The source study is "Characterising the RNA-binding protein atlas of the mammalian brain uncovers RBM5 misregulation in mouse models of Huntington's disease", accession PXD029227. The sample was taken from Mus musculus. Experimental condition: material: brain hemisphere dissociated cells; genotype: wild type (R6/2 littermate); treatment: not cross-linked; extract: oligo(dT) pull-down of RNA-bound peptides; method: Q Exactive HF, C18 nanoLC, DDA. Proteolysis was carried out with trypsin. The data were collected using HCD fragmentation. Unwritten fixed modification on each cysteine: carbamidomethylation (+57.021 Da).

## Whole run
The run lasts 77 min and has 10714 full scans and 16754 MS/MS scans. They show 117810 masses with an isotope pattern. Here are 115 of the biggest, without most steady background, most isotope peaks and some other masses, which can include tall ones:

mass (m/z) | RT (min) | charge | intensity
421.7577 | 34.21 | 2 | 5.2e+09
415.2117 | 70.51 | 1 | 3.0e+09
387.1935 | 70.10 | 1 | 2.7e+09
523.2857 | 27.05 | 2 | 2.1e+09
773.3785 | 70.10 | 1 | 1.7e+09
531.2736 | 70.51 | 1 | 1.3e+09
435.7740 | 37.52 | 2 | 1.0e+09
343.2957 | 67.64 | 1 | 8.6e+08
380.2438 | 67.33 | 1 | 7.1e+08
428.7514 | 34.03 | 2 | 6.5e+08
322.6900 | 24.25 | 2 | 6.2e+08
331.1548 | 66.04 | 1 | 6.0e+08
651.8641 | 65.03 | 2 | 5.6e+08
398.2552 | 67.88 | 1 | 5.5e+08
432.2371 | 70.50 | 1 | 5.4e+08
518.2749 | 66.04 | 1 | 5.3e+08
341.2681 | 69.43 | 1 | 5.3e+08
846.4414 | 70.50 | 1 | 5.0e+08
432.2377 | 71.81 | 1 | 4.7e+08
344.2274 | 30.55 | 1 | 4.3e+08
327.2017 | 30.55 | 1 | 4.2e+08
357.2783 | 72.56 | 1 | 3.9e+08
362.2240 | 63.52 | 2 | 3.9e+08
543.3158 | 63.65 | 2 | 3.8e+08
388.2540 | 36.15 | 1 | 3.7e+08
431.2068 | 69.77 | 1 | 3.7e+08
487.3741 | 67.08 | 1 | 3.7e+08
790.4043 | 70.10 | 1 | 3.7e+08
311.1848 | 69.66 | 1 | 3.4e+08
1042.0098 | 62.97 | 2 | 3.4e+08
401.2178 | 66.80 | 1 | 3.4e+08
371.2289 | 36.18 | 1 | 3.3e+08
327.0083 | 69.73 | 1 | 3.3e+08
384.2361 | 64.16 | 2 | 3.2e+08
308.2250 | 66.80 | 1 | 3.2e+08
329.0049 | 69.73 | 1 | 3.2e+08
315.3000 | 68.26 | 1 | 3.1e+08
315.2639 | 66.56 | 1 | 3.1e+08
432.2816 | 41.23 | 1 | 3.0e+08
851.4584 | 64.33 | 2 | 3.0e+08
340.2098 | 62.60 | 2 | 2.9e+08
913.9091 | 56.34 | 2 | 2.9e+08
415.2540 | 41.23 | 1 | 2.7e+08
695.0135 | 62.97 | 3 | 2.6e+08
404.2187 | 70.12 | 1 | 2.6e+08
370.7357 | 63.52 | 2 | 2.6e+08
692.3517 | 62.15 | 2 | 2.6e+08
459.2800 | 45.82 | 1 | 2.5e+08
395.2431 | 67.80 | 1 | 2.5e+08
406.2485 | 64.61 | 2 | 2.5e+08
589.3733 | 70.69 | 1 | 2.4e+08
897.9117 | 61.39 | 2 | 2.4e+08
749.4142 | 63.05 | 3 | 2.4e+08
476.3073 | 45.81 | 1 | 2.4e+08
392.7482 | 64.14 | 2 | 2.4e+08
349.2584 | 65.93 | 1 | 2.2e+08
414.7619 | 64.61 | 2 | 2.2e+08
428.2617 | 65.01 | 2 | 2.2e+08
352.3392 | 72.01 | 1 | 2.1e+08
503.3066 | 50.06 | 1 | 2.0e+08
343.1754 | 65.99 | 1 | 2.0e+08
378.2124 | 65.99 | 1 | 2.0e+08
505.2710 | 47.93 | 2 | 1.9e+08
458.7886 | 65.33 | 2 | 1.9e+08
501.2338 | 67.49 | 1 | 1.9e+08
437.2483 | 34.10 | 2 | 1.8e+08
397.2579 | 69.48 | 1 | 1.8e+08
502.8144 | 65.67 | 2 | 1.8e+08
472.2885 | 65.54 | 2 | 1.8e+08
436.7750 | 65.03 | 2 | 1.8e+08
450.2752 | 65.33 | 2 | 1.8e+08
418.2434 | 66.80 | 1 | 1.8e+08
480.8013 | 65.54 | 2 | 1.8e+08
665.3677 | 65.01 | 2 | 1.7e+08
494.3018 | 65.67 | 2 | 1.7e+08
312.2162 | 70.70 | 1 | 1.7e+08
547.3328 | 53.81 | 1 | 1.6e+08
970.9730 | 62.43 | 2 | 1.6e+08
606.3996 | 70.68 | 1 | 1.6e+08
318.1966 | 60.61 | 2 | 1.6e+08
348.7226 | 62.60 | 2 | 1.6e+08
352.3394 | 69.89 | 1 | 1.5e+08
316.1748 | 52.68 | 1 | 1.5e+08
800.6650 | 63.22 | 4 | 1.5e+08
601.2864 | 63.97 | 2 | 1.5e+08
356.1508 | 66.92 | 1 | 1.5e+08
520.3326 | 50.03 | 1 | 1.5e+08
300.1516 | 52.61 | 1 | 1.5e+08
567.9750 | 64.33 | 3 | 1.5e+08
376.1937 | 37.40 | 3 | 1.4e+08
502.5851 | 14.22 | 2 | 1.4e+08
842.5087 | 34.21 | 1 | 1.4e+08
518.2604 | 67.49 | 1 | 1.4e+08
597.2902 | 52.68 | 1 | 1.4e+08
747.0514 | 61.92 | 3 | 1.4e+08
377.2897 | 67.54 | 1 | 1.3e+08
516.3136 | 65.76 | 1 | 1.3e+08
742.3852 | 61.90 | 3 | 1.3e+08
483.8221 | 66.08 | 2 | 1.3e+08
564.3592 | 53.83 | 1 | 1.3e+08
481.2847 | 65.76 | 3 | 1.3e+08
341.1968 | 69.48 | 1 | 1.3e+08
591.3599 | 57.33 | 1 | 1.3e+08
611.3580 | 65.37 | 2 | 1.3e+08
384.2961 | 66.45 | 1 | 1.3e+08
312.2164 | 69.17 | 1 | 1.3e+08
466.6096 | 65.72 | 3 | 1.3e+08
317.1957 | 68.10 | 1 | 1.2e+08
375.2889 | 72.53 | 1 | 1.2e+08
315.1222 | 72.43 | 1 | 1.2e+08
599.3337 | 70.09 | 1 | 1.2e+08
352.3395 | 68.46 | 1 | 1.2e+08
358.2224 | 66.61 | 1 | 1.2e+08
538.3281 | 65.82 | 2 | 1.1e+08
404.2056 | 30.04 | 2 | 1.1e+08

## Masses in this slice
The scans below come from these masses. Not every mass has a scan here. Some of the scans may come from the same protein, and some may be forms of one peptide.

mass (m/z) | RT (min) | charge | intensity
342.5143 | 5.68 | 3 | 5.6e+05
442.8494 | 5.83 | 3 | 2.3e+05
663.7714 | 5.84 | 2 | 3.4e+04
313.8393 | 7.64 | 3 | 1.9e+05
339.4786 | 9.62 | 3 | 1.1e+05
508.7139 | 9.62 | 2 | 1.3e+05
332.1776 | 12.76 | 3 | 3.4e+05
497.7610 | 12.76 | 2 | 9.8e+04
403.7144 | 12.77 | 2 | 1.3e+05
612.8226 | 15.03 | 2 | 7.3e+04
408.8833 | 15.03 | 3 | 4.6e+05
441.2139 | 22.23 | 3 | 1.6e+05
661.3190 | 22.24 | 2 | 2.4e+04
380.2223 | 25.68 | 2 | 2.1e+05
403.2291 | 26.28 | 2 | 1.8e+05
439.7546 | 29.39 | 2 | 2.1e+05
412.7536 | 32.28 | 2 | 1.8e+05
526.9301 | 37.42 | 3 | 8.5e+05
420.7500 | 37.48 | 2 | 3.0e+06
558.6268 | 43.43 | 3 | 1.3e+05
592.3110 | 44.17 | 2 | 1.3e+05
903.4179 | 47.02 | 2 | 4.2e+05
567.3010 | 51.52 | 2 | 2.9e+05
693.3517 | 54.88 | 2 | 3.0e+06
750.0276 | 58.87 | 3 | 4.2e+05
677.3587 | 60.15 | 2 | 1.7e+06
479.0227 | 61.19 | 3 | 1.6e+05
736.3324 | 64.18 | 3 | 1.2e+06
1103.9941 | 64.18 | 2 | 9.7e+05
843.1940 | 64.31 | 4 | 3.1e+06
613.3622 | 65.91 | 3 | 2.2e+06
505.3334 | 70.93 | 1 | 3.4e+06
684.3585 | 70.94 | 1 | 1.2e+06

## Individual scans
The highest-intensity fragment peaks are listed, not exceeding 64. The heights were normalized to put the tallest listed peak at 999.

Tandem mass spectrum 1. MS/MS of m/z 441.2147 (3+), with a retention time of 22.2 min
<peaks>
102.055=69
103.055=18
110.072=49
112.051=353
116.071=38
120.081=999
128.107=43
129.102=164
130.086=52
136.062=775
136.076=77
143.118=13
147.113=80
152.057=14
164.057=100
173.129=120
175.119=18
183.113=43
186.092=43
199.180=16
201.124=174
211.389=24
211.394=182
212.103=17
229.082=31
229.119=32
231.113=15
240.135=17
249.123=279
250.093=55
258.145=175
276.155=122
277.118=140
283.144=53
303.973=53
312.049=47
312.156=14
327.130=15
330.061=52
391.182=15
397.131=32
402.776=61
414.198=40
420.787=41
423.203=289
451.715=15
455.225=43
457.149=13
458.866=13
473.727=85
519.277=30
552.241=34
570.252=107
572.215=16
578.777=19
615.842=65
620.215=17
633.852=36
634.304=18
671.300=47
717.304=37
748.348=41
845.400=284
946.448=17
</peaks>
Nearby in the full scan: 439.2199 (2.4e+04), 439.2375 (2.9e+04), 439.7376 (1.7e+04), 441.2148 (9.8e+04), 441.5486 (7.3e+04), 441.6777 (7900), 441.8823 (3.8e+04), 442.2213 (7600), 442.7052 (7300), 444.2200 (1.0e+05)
Fragment assignments:
102.055 → Imm-E
120.081 → Imm-F
129.102 → y(1)-H2O
130.086 → y(1)-NH3
147.113 → y(1)
173.129 → internal VT-CO
183.113 → internal VT-H2O
201.124 → internal VT
212.103 → internal PN
229.119 → internal EV
249.123 → a(2)
258.145 → y(2)-H2O
276.155 → y(2)
277.118 → b(2)
327.130 → internal PND
391.182 → y(3)
414.198 → y(7)-H2O^2
423.203 → y(7)^2
455.225 → internal PNDK
473.727 → y(8)^2
519.277 → y(4)
570.252 → internal PNDKD
578.777 → y(10)-H2O^2
634.304 → y(5)
671.300 → b(6)-NH3
748.348 → y(6)
845.400 → y(7)
946.448 → y(8)
Likeliest peptide: FEVTPNDKDEK
Est. probability: 0.99

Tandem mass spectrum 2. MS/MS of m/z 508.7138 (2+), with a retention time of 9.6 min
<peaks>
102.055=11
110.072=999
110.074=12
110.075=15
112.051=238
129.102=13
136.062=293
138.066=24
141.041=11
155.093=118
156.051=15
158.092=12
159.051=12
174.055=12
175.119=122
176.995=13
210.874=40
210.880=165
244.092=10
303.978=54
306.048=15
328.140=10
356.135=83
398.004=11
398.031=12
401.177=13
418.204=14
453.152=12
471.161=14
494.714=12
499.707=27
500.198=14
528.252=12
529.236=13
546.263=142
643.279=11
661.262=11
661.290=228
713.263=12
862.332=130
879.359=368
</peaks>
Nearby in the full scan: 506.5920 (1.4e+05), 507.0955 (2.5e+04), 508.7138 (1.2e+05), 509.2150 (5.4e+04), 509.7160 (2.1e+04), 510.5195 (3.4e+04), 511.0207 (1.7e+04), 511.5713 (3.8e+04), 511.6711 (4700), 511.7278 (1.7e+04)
Fragment assignments:
102.055 → Imm-E
110.072 → Imm-H
158.092 → y(1)-NH3
175.119 → y(1)
244.092 → internal DQ
328.140 → a(2)
356.135 → b(2)
401.177 → y(3)-NH3
418.204 → y(3)
453.152 → b(3)-H2O
471.161 → b(3)
499.707 → prec-H2O^2
500.198 → prec-NH3^2
528.252 → y(4)-H2O
529.236 → y(4)-NH3
546.263 → y(4)
643.279 → y(5)-H2O
661.290 → y(5)
713.263 → b(5)
862.332 → y(6)-NH3
879.359 → y(6)
Likeliest peptide: HW[Dioxidation]DQNER
Est. probability: 0.90

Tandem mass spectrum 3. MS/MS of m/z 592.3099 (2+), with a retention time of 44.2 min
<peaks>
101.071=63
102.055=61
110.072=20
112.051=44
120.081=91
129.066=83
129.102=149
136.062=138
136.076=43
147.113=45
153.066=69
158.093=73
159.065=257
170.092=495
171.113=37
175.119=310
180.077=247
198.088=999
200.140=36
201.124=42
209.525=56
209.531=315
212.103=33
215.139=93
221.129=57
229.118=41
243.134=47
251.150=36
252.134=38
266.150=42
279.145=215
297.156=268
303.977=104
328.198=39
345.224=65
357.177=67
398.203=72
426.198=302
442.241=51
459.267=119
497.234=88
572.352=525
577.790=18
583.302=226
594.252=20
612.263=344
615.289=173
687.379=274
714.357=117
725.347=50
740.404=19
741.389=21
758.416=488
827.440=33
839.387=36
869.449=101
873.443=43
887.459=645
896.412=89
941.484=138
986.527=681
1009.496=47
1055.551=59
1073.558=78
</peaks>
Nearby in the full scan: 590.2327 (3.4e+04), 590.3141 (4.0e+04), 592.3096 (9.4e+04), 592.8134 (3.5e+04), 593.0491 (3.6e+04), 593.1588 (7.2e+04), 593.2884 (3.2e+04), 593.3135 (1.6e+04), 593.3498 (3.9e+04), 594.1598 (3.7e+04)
Fragment assignments:
102.055 → Imm-E
136.076 → Imm-Y
158.093 → y(1)-NH3
175.119 → y(1)
215.139 → a(2)
243.134 → b(2)
357.177 → b(3)
583.302 → prec-H2O^2
615.289 → y(4)
714.357 → y(5)
827.440 → y(6)
941.484 → y(7)
1009.496 → b(8)
Likeliest peptide: LENLVYYNR
Est. probability: 0.75

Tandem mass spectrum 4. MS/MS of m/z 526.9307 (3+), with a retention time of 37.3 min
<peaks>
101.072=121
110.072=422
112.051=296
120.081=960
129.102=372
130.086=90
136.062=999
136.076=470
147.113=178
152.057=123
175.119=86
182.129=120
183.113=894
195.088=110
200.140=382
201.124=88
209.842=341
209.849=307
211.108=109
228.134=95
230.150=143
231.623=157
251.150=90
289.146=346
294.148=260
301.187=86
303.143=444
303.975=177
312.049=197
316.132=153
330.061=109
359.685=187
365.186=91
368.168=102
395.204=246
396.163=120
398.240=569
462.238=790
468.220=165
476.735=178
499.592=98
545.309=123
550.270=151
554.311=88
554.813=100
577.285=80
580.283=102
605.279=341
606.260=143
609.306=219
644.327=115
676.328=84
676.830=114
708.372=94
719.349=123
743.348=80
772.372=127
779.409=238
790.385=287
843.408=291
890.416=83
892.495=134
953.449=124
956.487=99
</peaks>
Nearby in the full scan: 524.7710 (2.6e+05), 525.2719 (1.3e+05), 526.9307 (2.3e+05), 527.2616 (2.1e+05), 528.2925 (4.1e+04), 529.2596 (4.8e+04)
Fragment assignments:
101.072 → a(1)
110.072 → Imm-H
120.081 → Imm-F
129.102 → y(1)-H2O
130.086 → y(1)-NH3
136.076 → Imm-Y
147.113 → y(1)
195.088 → internal GH
200.140 → a(2)
211.108 → b(2)-NH3
228.134 → b(2)
230.150 → y(2)-CH4SO
231.623 → y(4)^2
251.150 → internal HI
294.148 → y(2)
301.187 → y(3)-CH4SO
303.143 → b(6)-H2O^2
316.132 → internal PAM[Oxidation]
359.685 → b(7)-H2O^2
365.186 → y(3)
395.204 → b(8)-H2O^2
396.163 → internal SNGH
398.240 → y(4)-CH4SO
462.238 → y(4)
468.220 → b(5)-H2O
476.735 → b(9)-H2O^2
545.309 → y(5)-CH4SO
550.270 → b(10)-H2O^2
605.279 → b(6)-H2O
606.260 → b(6)-NH3
609.306 → y(5)
644.327 → y(12)-CH4SO^2
676.328 → y(12)^2
676.830 → y(12)^2 13C
708.372 → y(6)-CH4SO
719.349 → b(7)-NH3
772.372 → y(6)
779.409 → y(7)-CH4SO
790.385 → b(8)-NH3
843.408 → y(7)
892.495 → y(8)-CH4SO
953.449 → b(9)-NH3
956.487 → y(8)
Likeliest peptide: QVSNGHIAYFPAM[Oxidation]K
Est. probability: 0.99

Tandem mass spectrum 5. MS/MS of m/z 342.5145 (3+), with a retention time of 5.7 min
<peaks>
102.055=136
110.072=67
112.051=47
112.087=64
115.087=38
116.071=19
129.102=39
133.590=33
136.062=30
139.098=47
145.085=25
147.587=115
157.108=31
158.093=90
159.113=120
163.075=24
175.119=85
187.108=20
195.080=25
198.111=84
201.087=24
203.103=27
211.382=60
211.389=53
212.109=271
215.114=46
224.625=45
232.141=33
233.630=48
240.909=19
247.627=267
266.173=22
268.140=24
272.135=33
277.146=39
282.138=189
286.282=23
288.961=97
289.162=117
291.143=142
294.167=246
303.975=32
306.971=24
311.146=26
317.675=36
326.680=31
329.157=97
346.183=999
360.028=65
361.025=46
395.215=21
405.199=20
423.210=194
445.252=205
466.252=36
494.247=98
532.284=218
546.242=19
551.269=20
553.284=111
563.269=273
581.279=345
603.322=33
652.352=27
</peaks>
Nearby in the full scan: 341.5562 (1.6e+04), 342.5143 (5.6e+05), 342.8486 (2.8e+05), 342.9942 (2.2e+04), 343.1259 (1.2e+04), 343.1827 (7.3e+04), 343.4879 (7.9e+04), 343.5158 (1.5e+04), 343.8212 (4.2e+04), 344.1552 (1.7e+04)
Fragment assignments:
102.055 → Imm-E
110.072 → Imm-H
112.087 → Imm-R-NH3
145.085 → y(3)^2
147.587 → b(2)^2
157.108 → y(1)-H2O
158.093 → y(1)-NH3
159.113 → internal SV-CO
175.119 → y(1)
187.108 → internal SV
201.087 → internal EA
203.103 → b(3)-H2O^2
212.109 → b(3)^2
215.114 → y(2)-NH3
232.141 → y(2)
247.627 → b(4)^2
266.173 → a(2)
272.135 → y(3)-NH3
282.138 → b(5)-H2O^2
289.162 → y(3)
291.143 → b(5)^2
294.167 → b(2)
329.157 → y(4)-NH3
346.183 → y(4)
395.215 → a(3)
405.199 → b(3)-H2O
423.210 → b(3)
445.252 → y(5)
466.252 → a(4)
494.247 → b(4)
532.284 → y(6)
553.284 → a(5)
563.269 → b(5)-H2O
581.279 → b(5)
603.322 → y(7)
Likeliest peptide: RHEASVGGGR
Est. probability: 0.99

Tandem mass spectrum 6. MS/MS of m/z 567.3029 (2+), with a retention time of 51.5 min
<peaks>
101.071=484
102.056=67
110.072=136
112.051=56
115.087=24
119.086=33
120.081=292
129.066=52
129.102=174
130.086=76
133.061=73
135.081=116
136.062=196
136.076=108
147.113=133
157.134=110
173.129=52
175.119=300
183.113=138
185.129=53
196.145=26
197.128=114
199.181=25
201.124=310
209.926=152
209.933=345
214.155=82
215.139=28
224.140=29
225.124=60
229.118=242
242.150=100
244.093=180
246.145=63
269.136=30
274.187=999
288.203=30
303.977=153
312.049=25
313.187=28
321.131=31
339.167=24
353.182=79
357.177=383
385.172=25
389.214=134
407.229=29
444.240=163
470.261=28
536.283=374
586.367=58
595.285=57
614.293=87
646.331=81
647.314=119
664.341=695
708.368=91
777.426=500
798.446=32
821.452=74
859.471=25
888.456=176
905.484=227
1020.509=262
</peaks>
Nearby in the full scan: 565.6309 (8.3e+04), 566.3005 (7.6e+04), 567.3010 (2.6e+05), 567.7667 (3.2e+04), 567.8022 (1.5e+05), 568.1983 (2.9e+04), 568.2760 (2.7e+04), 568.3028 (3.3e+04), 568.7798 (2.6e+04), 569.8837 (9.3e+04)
Fragment assignments:
101.071 → Imm-Q
120.081 → Imm-F
175.119 → y(1)
201.124 → a(2)
214.155 → internal QL-CO
229.118 → b(2)
242.150 → internal QL
244.093 → internal DQ
274.187 → y(2)
339.167 → b(3)-H2O
357.177 → b(3)
389.214 → y(3)
444.240 → y(7)-H2O^2
470.261 → b(4)
536.283 → y(4)
646.331 → y(5)-H2O
647.314 → y(5)-NH3
664.341 → y(5)
777.426 → y(6)
888.456 → y(7)-NH3
905.484 → y(7)
1020.509 → y(8)
Likeliest peptide: LDQLQFDVR
Est. probability: 0.99

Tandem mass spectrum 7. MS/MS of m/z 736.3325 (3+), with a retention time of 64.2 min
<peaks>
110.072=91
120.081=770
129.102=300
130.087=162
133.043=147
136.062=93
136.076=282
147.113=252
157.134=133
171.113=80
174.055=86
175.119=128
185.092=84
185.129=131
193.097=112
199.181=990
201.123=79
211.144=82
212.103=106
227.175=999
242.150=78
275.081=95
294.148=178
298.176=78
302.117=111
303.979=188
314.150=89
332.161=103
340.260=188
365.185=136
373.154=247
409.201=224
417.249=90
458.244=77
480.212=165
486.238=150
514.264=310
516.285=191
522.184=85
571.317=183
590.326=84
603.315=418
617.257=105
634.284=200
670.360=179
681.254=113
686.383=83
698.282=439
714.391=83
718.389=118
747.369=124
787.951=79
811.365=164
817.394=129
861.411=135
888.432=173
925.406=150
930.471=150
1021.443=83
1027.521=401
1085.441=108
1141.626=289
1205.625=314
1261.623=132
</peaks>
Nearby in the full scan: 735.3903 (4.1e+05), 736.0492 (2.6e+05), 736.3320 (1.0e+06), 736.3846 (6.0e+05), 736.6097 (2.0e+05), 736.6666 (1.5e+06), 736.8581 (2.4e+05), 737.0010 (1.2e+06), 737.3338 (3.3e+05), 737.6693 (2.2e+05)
Fragment assignments:
120.081 → Imm-F
129.102 → y(1)-H2O
130.087 → y(1)-NH3
133.043 → Imm-C(cam)
136.076 → Imm-Y
147.113 → y(1)
157.134 → internal LA-CO
185.129 → internal LA
199.181 → a(2)
227.175 → b(2)
242.150 → internal LAG
275.081 → internal NC
294.148 → y(2)
332.161 → internal IW[Dioxidation]
340.260 → b(3)
365.185 → y(3)
480.212 → y(4)
634.284 → y(5)-CH4SO
681.254 → y(5)-NH3
698.282 → y(5)
747.369 → y(6)-CH4SO
811.365 → y(6)
861.411 → y(7)-CH4SO
925.406 → y(7)
1021.443 → y(8)-CH4SO
1085.441 → y(8)
Likeliest peptide: LLLAGYDDFNCNIW[Dioxidation]DAM[Oxidation]K
Est. probability: 0.90

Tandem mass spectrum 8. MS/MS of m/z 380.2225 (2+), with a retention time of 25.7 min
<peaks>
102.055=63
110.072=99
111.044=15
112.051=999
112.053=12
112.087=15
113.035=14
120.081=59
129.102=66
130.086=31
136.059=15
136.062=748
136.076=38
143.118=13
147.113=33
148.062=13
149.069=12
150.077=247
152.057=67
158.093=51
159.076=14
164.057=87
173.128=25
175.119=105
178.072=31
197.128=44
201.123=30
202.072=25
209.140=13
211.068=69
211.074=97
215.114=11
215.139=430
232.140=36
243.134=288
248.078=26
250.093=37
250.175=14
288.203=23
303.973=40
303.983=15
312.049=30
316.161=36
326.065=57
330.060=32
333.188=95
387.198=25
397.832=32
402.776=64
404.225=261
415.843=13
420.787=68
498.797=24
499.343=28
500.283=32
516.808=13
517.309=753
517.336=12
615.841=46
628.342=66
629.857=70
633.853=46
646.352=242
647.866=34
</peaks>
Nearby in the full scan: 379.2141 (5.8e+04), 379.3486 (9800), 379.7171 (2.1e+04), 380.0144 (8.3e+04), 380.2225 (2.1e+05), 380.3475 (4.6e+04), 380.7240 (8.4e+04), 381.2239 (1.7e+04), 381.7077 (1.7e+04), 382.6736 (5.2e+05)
Fragment assignments:
102.055 → Imm-E
112.087 → Imm-R-NH3
158.093 → y(1)-NH3
175.119 → y(1)
215.114 → y(2)-NH3
215.139 → a(2)
232.140 → y(2)
243.134 → b(2)
316.161 → y(3)-NH3
333.188 → y(3)
387.198 → y(4)-NH3
404.225 → y(4)
500.283 → y(5)-NH3
517.309 → y(5)
628.342 → y(6)-H2O
646.352 → y(6)
Likeliest peptide: LELATGR
Est. probability: 0.98

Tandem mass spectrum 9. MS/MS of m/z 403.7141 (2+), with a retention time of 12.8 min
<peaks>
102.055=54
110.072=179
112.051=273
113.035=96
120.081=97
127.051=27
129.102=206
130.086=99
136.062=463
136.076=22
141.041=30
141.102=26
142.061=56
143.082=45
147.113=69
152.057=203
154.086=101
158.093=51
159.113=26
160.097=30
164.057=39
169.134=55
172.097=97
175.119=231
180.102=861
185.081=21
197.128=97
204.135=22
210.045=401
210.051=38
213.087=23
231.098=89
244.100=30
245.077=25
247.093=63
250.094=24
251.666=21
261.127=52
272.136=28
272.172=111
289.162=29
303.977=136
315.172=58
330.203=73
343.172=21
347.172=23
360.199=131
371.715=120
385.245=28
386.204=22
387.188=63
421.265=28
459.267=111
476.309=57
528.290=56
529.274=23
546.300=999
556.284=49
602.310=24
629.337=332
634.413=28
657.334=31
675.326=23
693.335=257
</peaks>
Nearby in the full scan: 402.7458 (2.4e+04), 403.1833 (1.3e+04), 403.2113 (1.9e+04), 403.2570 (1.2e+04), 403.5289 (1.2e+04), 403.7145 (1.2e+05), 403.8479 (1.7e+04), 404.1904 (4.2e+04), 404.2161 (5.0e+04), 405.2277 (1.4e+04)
Fragment assignments:
158.093 → y(1)-NH3
175.119 → y(1)
197.128 → b(2)-CH4SO
261.127 → b(2)
272.136 → y(2)-NH3
289.162 → y(2)
315.172 → y(6)-CH4SO^2
343.172 → y(3)-NH3
347.172 → y(6)^2
360.199 → y(3)
371.715 → prec-CH4SO^2
459.267 → y(4)
528.290 → y(5)-H2O
529.274 → y(5)-NH3
546.300 → y(5)
629.337 → y(6)-CH4SO
675.326 → y(6)-H2O
693.335 → y(6)
Likeliest peptide: IM[Oxidation]SVANR
Est. probability: 0.99

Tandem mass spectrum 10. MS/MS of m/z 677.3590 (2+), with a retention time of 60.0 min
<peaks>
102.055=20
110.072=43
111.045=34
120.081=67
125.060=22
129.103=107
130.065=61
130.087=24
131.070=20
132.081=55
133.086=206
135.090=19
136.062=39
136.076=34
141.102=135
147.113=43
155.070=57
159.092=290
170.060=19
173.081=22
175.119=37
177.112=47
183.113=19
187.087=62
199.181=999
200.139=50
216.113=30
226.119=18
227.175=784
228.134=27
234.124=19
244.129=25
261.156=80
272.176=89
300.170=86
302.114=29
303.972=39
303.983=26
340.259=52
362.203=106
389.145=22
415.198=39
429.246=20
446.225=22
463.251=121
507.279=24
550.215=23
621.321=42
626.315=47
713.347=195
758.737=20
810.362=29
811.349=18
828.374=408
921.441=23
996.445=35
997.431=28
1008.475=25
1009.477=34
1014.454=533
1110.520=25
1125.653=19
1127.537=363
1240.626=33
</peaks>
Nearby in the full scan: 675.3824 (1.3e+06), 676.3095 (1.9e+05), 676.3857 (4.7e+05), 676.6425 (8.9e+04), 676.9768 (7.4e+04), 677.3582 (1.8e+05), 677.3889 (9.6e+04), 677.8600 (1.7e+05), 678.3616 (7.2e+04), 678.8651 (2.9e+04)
Fragment assignments:
129.103 → y(1)-H2O
130.087 → y(1)-NH3
136.076 → Imm-Y
147.113 → y(1)
159.092 → Imm-W
199.181 → a(2)
227.175 → b(2)
244.129 → y(2)-NH3
261.156 → y(2)
272.176 → internal IW-CO
300.170 → internal IW
302.114 → internal WD
340.259 → b(3)
362.203 → y(3)
389.145 → internal WDS
415.198 → internal IWD
446.225 → y(4)-NH3
463.251 → y(4)
626.315 → y(5)
713.347 → y(6)
810.362 → y(7)-H2O
811.349 → y(7)-NH3
828.374 → y(7)
996.445 → y(8)-H2O
997.431 → y(8)-NH3
1014.454 → y(8)
1110.520 → y(9)-NH3
1127.537 → y(9)
1240.626 → y(10)
Likeliest peptide: LIIWDSYTTNK
Est. probability: 0.99

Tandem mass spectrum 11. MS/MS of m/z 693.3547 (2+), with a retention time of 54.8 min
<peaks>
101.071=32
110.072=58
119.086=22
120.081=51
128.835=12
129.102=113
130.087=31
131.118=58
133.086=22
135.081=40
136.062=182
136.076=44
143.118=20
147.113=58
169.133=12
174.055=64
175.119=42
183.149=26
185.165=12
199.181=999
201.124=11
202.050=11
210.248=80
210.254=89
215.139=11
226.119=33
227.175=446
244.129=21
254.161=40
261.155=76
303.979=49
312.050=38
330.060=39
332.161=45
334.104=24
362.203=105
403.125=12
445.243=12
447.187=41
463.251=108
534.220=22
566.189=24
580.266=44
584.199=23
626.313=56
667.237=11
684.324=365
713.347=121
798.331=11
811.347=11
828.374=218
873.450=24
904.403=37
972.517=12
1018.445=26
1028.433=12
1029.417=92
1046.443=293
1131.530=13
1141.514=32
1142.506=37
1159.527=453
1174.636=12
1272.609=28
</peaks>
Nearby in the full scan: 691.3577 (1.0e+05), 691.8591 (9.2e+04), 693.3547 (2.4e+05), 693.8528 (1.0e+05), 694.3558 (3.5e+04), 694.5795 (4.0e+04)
Against scan 10, the neutral mass is about 31.99 Da heavier. The peaks in common include that scan's b(2), y(1), y(2), y(3), y(4), y(5), y(6) and y(7). Shifted by that mass: that scan's y(8) to 1046.443, y(9) to 1159.527, y(10) to 1272.609.
Fragment assignments:
129.102 → y(1)-H2O
130.087 → y(1)-NH3
136.076 → Imm-Y
147.113 → y(1)
199.181 → a(2)
227.175 → b(2)
244.129 → y(2)-NH3
261.155 → y(2)
332.161 → internal IW[Dioxidation]
334.104 → internal W[Dioxidation]D
362.203 → y(3)
445.243 → y(4)-H2O
447.187 → internal IW[Dioxidation]D
463.251 → y(4)
534.220 → internal IW[Dioxidation]DS
580.266 → y(9)^2
584.199 → internal W[Dioxidation]DSY
626.313 → y(5)
713.347 → y(6)
811.347 → y(7)-NH3
828.374 → y(7)
1028.433 → y(8)-H2O
1029.417 → y(8)-NH3
1046.443 → y(8)
1141.514 → y(9)-H2O
1142.506 → y(9)-NH3
1159.527 → y(9)
1272.609 → y(10)
Likeliest peptide: LIIW[Dioxidation]DSYTTNK
Est. probability: 0.90

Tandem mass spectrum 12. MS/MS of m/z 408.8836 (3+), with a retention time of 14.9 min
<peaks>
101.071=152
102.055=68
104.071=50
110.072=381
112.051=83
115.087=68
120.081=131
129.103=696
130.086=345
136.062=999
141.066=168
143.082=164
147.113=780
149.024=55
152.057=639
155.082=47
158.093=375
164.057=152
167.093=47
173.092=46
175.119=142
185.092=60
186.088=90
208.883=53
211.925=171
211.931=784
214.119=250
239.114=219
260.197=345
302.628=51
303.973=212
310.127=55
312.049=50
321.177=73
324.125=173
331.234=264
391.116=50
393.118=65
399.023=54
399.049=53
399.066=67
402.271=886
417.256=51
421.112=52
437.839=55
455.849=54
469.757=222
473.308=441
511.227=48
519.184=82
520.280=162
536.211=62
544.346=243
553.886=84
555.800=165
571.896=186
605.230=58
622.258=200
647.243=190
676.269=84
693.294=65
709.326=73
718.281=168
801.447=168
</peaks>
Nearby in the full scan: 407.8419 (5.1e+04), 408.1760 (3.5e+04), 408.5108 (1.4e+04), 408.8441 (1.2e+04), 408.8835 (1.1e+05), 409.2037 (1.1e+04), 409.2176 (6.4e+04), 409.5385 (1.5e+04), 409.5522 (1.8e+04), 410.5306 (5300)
Fragment assignments:
101.071 → Imm-Q
102.055 → Imm-E
110.072 → Imm-H
129.103 → y(1)-H2O
130.086 → y(1)-NH3
147.113 → y(1)
158.093 → a(2)
186.088 → b(2)
214.119 → internal AAA
260.197 → y(2)
331.234 → y(3)
402.271 → y(4)
469.757 → y(9)^2
473.308 → y(5)
520.280 → y(10)^2
536.211 → b(5)-NH3
544.346 → y(6)
555.800 → y(11)^2
801.447 → y(8)
Likeliest peptide: NATHEQAAAALK
Est. probability: 0.99

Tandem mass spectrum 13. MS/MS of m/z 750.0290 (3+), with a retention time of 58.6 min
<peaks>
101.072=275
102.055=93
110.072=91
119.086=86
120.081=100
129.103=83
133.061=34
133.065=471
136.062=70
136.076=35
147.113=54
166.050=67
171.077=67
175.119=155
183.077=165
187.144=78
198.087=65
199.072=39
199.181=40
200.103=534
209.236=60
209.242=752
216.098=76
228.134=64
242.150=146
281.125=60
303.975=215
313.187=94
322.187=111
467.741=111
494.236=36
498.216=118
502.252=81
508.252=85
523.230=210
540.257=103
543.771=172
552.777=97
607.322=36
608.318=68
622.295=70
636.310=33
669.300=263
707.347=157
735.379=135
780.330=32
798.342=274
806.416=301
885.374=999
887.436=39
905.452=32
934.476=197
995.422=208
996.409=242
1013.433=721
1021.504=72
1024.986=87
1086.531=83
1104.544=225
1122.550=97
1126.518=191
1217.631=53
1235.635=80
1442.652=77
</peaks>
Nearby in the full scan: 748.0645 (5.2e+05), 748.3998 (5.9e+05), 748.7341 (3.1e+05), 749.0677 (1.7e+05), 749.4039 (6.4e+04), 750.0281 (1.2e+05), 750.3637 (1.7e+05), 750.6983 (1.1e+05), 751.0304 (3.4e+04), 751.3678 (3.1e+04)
Fragment assignments:
101.072 → Imm-Q
102.055 → Imm-E
110.072 → Imm-H
120.081 → Imm-F
175.119 → y(1)
183.077 → b(2)-NH3
198.087 → internal QS-H2O
200.103 → b(2)
216.098 → internal QS
228.134 → internal VQ
242.150 → internal QL
313.187 → b(3)
322.187 → y(2)
467.741 → b(9)^2
498.216 → y(7)-H2O^2
502.252 → b(10)-H2O^2
523.230 → y(3)-NH3
540.257 → y(3)
552.777 → b(11)-H2O^2
608.318 → a(6)
636.310 → b(6)
669.300 → y(4)
707.347 → b(7)
780.330 → y(5)-H2O
798.342 → y(5)
806.416 → b(8)
885.374 → y(6)
934.476 → b(9)
995.422 → y(7)-H2O
996.409 → y(7)-NH3
1013.433 → y(7)
1021.504 → b(10)
1024.986 → y(17)^2
1104.544 → b(11)-H2O
1122.550 → b(11)
1126.518 → y(8)
1217.631 → b(12)-H2O
1235.635 → b(12)
1442.652 → y(11)
Likeliest peptide: AQLEGHAVQSTLQSEEW[Dioxidation]FR
Est. probability: 0.90

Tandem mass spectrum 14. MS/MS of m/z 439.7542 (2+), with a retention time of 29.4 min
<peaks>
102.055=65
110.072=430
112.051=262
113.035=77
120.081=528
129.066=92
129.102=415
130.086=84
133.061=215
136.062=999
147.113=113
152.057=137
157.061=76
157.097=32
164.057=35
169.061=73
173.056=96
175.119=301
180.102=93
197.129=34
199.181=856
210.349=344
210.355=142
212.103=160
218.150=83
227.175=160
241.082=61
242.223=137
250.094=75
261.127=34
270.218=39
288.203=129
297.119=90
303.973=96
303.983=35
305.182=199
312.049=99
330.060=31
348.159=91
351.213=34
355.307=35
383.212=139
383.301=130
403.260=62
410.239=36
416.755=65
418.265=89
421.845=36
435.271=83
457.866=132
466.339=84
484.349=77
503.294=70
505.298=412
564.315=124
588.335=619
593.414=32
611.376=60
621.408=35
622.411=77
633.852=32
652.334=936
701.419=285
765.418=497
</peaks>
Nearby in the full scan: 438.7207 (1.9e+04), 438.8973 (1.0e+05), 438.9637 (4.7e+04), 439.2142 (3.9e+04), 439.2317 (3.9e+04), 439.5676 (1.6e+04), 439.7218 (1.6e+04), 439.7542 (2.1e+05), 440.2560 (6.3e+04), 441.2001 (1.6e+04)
Fragment assignments:
129.102 → y(1)-H2O
130.086 → y(1)-NH3
147.113 → y(1)
199.181 → a(2)
218.150 → y(2)
227.175 → b(2)
305.182 → y(3)
348.159 → internal LM[Oxidation]S
351.213 → y(7)-CH4SO^2
383.212 → y(7)^2
418.265 → y(4)
505.298 → y(5)
588.335 → y(6)-CH4SO
652.334 → y(6)
701.419 → y(7)-CH4SO
765.418 → y(7)
Likeliest peptide: ILM[Oxidation]SLSAK
Est. probability: 0.99

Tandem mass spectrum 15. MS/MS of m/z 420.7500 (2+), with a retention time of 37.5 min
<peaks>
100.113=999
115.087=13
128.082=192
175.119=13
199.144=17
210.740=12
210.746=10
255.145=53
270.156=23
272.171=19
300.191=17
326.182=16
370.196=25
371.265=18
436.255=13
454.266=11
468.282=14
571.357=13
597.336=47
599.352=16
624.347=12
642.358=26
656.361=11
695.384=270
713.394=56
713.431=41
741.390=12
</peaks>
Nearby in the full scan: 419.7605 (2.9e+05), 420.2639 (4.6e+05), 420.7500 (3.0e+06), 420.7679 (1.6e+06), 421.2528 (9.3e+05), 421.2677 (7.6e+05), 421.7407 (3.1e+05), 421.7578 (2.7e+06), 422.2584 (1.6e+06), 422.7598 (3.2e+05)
Fragment assignments: none made
Likeliest peptide: no peptide assigned

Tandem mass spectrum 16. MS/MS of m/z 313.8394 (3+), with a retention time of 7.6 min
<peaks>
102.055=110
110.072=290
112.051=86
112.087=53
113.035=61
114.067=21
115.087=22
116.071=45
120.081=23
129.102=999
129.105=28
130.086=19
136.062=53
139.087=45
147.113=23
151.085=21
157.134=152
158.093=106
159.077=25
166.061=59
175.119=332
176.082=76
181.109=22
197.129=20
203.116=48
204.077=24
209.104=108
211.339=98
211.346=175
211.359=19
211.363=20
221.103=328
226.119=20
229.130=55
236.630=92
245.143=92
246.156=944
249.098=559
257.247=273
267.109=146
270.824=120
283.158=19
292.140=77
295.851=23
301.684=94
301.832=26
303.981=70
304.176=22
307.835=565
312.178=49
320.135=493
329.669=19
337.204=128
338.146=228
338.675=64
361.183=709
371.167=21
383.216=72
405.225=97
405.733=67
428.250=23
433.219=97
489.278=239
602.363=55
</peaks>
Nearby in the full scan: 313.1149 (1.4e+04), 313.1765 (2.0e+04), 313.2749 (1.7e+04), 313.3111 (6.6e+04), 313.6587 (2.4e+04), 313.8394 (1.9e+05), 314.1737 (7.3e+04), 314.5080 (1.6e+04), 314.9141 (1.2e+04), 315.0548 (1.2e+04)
Fragment assignments:
102.055 → a(1)
110.072 → Imm-H
112.087 → Imm-R-NH3
158.093 → y(1)-NH3
175.119 → y(1)
181.109 → internal HA-CO
209.104 → internal HA
226.119 → b(4)^2
229.130 → y(2)-NH3
236.630 → y(4)-NH3^2
245.143 → y(4)^2
246.156 → y(2)
249.098 → b(2)-H2O
267.109 → b(2)
270.824 → y(7)^3
301.684 → y(5)^2
307.835 → prec-H2O^3
320.135 → b(3)-H2O
337.204 → y(6)^2
338.146 → b(3)
338.675 → b(6)-H2O^2
361.183 → y(3)
405.733 → y(7)^2
428.250 → internal ALKD
433.219 → b(4)-H2O
489.278 → y(4)
602.363 → y(5)
Likeliest peptide: EHALKDAR
Est. probability: 0.65
Competing matches: EHAIKDAR, probability 0.30

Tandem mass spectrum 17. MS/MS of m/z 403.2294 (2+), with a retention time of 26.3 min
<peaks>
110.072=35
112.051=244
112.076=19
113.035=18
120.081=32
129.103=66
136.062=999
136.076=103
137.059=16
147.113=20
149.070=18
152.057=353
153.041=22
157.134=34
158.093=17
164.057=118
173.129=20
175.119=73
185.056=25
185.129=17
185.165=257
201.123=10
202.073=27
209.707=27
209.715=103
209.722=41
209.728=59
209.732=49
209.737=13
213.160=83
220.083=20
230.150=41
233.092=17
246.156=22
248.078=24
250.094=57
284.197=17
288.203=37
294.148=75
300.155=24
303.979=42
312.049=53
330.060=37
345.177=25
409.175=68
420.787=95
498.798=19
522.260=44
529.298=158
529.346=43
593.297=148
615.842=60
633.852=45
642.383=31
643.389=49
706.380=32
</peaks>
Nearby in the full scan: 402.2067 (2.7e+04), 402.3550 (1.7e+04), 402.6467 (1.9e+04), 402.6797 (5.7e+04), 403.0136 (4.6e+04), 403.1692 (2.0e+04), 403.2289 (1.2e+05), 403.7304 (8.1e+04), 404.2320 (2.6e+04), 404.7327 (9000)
Fragment assignments:
129.103 → y(1)-H2O
147.113 → y(1)
185.165 → a(2)
213.160 → b(2)
230.150 → y(2)-CH4SO
284.197 → b(3)
294.148 → y(2)
345.177 → y(6)-NH3^2
409.175 → y(3)
522.260 → y(4)
529.298 → y(5)-CH4SO
593.297 → y(5)
642.383 → y(6)-CH4SO
706.380 → y(6)
Likeliest peptide: VLAIDM[Oxidation]K
Est. probability: 0.99

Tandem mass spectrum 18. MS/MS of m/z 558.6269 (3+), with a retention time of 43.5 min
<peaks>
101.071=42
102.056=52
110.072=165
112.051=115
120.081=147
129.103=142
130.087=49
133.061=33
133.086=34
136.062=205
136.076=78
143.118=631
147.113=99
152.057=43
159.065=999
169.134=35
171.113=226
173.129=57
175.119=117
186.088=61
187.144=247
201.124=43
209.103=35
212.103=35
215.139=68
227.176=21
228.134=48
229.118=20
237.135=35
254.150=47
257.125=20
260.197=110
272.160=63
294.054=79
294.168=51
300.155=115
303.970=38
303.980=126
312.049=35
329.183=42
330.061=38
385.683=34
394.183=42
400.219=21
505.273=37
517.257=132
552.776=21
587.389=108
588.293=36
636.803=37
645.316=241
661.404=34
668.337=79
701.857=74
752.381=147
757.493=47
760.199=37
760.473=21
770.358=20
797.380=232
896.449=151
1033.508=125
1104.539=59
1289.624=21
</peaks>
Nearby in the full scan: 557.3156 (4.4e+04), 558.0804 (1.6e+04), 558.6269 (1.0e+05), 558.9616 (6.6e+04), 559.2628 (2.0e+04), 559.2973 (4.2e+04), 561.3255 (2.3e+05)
Fragment assignments:
102.056 → Imm-E
110.072 → Imm-H
136.076 → Imm-Y
143.118 → a(2)
171.113 → b(2)
175.119 → y(1)
186.088 → internal NA
187.144 → internal IT-CO
201.124 → internal VE-CO
209.103 → internal AH
215.139 → internal IT
228.134 → internal IN
229.118 → internal VE
237.135 → internal HV
254.150 → b(3)-H2O
257.125 → internal NAA
272.160 → b(3)
329.183 → internal TIN
394.183 → internal NAAH
400.219 → internal TINA
505.273 → y(5)
517.257 → y(9)^2
552.776 → y(10)^2
588.293 → y(11)^2
636.803 → y(12)-NH3^2
645.316 → y(12)^2
668.337 → y(6)
701.857 → y(13)^2
752.381 → y(14)^2
797.380 → y(7)
896.449 → y(8)
1033.508 → y(9)
1104.539 → y(10)
1289.624 → y(12)
Likeliest peptide: GITINAAHVEYSTAAR
Est. probability: 0.99

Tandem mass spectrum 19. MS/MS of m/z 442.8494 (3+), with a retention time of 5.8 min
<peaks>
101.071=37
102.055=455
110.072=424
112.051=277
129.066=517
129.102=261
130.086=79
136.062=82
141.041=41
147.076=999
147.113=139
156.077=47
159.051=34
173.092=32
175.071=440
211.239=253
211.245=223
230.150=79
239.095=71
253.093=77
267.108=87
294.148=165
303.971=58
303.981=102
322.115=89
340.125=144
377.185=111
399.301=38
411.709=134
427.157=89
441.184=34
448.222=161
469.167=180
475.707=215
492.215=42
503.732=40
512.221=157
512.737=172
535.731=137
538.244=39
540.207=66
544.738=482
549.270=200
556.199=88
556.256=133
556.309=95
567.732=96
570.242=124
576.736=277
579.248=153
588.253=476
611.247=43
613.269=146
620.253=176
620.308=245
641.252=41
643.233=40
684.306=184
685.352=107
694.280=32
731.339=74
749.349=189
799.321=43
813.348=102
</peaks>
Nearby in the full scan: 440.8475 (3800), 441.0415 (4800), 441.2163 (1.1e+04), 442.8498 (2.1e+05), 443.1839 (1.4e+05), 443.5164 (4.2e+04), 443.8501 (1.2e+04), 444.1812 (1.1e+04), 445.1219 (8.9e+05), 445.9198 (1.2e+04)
Fragment assignments:
102.055 → Imm-E
110.072 → Imm-H
129.102 → y(1)-H2O
130.086 → y(1)-NH3
147.076 → a(2)
147.113 → y(1)
175.071 → b(2)
230.150 → y(2)-CH4SO
294.148 → y(2)
322.115 → internal SDH-H2O
340.125 → internal SDH
377.185 → y(3)-CH4SO
427.157 → internal SSDH
441.184 → y(3)
448.222 → y(4)-CH4SO
469.167 → internal SDHE
475.707 → y(8)^2
512.221 → y(4)
544.738 → y(10)-CH4SO^2
549.270 → y(5)-CH4SO
567.732 → y(10)-H2O^2
576.736 → y(10)^2
588.253 → y(11)-CH4SO^2
611.247 → y(11)-H2O^2
613.269 → y(5)
620.253 → y(11)^2
620.308 → y(6)-CH4SO
643.233 → b(6)
684.306 → y(6)
749.349 → y(7)-CH4SO
813.348 → y(7)
Likeliest peptide: SSSDHEATAM[Oxidation]M[Oxidation]K
Est. probability: 0.99

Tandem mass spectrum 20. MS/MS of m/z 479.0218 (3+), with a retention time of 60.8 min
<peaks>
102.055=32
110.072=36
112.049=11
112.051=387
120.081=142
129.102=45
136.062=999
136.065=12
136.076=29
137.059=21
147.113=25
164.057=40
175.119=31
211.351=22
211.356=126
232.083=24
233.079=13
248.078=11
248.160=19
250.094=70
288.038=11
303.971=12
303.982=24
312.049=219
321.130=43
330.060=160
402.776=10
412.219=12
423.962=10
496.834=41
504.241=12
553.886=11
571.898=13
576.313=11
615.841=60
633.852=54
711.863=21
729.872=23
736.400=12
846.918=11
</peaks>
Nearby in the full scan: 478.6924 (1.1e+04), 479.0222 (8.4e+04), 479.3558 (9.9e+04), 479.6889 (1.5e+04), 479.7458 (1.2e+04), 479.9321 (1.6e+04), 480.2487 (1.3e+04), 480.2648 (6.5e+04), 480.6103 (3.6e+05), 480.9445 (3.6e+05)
Fragment assignments: none made
Likeliest peptide: no peptide assigned

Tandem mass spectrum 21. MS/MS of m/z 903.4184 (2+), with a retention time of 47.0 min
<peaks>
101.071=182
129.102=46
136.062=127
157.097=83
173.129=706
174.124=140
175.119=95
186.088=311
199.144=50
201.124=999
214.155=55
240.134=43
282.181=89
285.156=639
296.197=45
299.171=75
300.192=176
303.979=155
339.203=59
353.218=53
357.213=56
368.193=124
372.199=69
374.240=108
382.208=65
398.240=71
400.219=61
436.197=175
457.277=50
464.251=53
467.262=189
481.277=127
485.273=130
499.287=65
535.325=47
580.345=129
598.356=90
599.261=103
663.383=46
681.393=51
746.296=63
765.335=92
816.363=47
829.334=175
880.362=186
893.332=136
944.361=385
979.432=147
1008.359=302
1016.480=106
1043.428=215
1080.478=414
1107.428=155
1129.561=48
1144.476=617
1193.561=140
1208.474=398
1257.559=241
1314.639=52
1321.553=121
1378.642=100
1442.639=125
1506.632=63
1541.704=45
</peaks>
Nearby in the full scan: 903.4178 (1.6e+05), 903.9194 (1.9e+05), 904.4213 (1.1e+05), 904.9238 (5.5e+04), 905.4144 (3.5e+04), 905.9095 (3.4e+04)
Fragment assignments:
101.071 → Imm-Q
129.102 → internal VG-CO
157.097 → internal VG
173.129 → a(2)
175.119 → y(1)
186.088 → internal GQ
199.144 → internal VV
201.124 → b(2)
282.181 → b(3)-H2O
285.156 → internal VGQ
299.171 → internal GQI
300.192 → b(3)
339.203 → b(4)-H2O
357.213 → b(4)
372.199 → y(4)-CH4SO
398.240 → internal VGQI
400.219 → internal GQIT
436.197 → y(4)
457.277 → a(5)
467.262 → b(5)-H2O
485.273 → b(5)
580.345 → b(6)-H2O
598.356 → b(6)
599.261 → y(5)
681.393 → b(7)-H2O
829.334 → y(7)-CH4SO
893.332 → y(7)
944.361 → y(8)-CH4SO
1008.359 → y(8)
1043.428 → y(9)-CH4SO
1107.428 → y(9)
1144.476 → y(10)-CH4SO
1208.474 → y(10)
1257.559 → y(11)-CH4SO
1321.553 → y(11)
1442.639 → y(13)-CH4SO
1506.632 → y(13)
1541.704 → y(14)-CH4SO
Likeliest peptide: TVVGQITVDMM[Dioxidation]YGGM[Oxidation]R
Est. probability: 0.45
Competing matches: TVVGQITVDM[Dioxidation]MYGGM[Oxidation]R, probability 0.45

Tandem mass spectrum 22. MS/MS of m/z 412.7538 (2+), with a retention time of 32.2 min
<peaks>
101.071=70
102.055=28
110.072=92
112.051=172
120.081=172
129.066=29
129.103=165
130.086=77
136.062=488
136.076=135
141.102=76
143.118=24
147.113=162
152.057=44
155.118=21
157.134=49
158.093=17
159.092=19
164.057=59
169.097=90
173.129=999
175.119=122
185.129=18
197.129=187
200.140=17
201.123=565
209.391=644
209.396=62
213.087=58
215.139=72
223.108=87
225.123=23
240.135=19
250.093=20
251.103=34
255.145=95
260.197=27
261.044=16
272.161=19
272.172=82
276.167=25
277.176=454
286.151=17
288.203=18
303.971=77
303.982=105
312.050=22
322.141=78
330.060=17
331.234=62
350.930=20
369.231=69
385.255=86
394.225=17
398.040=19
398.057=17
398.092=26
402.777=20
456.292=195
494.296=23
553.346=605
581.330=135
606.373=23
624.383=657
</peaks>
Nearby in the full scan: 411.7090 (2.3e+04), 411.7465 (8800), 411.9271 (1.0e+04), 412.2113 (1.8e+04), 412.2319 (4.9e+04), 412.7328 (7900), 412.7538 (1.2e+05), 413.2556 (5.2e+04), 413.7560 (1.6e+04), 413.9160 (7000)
Fragment assignments:
141.102 → internal AP-CO
157.134 → internal AL-CO
158.093 → y(1)-NH3
169.097 → internal AP
173.129 → a(2)
175.119 → y(1)
185.129 → internal AL
201.123 → b(2)
240.135 → internal APA
255.145 → y(2)-NH3
272.161 → b(3)
272.172 → y(2)
277.176 → y(5)^2
385.255 → y(3)
456.292 → y(4)
553.346 → y(5)
624.383 → y(6)
Likeliest peptide: TVAPALPR
Est. probability: 0.99

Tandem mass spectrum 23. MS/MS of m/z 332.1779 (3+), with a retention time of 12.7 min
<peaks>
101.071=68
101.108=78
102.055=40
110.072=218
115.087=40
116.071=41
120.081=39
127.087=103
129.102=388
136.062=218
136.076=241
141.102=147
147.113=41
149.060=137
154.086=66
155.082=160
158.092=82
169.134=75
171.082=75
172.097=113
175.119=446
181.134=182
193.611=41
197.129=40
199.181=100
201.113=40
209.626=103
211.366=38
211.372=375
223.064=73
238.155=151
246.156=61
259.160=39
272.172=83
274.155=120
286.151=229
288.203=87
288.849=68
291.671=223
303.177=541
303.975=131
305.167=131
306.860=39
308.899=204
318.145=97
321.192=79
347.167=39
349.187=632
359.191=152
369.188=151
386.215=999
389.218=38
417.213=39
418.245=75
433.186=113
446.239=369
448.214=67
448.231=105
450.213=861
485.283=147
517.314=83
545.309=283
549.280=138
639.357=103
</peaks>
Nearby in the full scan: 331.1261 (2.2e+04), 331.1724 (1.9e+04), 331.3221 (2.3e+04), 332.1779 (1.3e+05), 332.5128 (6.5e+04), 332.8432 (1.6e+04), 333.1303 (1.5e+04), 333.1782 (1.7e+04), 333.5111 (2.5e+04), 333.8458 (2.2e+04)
Fragment assignments:
101.071 → Imm-Q
101.108 → a(1)
127.087 → internal GP-CO
136.076 → Imm-Y
155.082 → internal GP
158.092 → y(1)-NH3
169.134 → internal PV-CO
175.119 → y(1)
197.129 → internal PV
274.155 → b(2)-H2O
286.151 → y(2)-NH3
303.177 → y(2)
318.145 → internal YGP
321.192 → a(3)
349.187 → b(3)
386.215 → y(3)-CH4SO
417.213 → internal YGPV
418.245 → a(4)
433.186 → y(3)-NH3
446.239 → b(4)
450.213 → y(3)
485.283 → y(4)-CH4SO
517.314 → a(5)
545.309 → b(5)
549.280 → y(4)
639.357 → y(6)-CH4SO
Likeliest peptide: KYGPVM[Oxidation]QR
Est. probability: 0.99

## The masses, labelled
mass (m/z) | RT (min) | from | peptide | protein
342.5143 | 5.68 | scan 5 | RHEASVGGGR | Mlf2
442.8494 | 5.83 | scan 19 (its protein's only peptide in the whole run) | SSSDHEATAM[Oxidation]M[Oxidation]K | Atad1 (rests on one peptide)
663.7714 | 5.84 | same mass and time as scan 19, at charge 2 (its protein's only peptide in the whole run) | SSSDHEATAM[Oxidation]M[Oxidation]K | Atad1 (rests on one peptide)
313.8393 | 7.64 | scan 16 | EHALKDAR (I or L uncertain) | KRT2 of Homo sapiens (or a close relative), a contaminant
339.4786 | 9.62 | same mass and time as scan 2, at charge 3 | HW[Dioxidation]DQNER | Slc3a2
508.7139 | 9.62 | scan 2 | HW[Dioxidation]DQNER | Slc3a2
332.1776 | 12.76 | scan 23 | KYGPVM[Oxidation]QR | Nckap1
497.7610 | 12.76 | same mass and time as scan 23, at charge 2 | KYGPVM[Oxidation]QR | Nckap1
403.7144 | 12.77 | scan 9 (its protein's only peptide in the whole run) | IM[Oxidation]SVANR | Trio (rests on one peptide)
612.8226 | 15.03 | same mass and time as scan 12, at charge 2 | NATHEQAAAALK | Dlg3
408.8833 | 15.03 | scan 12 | NATHEQAAAALK | Dlg3
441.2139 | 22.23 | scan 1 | FEVTPNDKDEK | Dgkb
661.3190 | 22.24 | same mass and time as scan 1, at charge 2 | FEVTPNDKDEK | Dgkb
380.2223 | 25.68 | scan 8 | LELATGR | Camkv
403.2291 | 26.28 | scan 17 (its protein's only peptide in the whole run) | VLAIDM[Oxidation]K | Ephx2 (rests on one peptide)
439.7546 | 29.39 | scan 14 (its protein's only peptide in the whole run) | ILM[Oxidation]SLSAK | Inpp5a (rests on one peptide)
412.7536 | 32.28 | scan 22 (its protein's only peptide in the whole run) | TVAPALPR | Lnpk (rests on one peptide)
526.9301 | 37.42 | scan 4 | QVSNGHIAYFPAM[Oxidation]K | Nckap1
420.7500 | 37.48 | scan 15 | not assigned | -
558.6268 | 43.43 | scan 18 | GITINAAHVEYSTAAR | Tufm
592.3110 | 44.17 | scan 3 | LENLVYYNR (uncertain) | Camkv, if the peptide is right
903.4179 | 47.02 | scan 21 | TVVGQITVDMM[Dioxidation]YGGM[Oxidation]R (site uncertain) | Cs
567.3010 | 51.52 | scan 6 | LDQLQFDVR | Mink1
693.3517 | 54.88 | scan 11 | LIIW[Dioxidation]DSYTTNK | Gnb2 (or a close relative)
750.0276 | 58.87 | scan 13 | AQLEGHAVQSTLQSEEW[Dioxidation]FR | Nefh
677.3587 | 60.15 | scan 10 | LIIWDSYTTNK | Gnb2 (or a close relative)
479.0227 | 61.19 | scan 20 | not assigned | -
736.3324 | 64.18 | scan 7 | LLLAGYDDFNCNIW[Dioxidation]DAM[Oxidation]K | Gnb2
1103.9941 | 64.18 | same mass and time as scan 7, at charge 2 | LLLAGYDDFNCNIW[Dioxidation]DAM[Oxidation]K | Gnb2
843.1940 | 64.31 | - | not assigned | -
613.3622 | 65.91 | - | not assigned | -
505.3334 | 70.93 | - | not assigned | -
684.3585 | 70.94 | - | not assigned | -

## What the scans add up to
- Scans 4 and 23: 2 peptides of Nck-associated protein 1 (Nckap1, P28660). These scans cover residues 421-428 and 799-812 of its 1128 residues.
- Scans 7, 10 and 11: 2 peptides of Guanine nucleotide-binding protein G(I)/G(S)/G(T) subunit beta-2 (Gnb2, P62880). These scans cover residues 79-89 and 284-301 of its 340 residues. 1 of the peptides could also come from a close relative.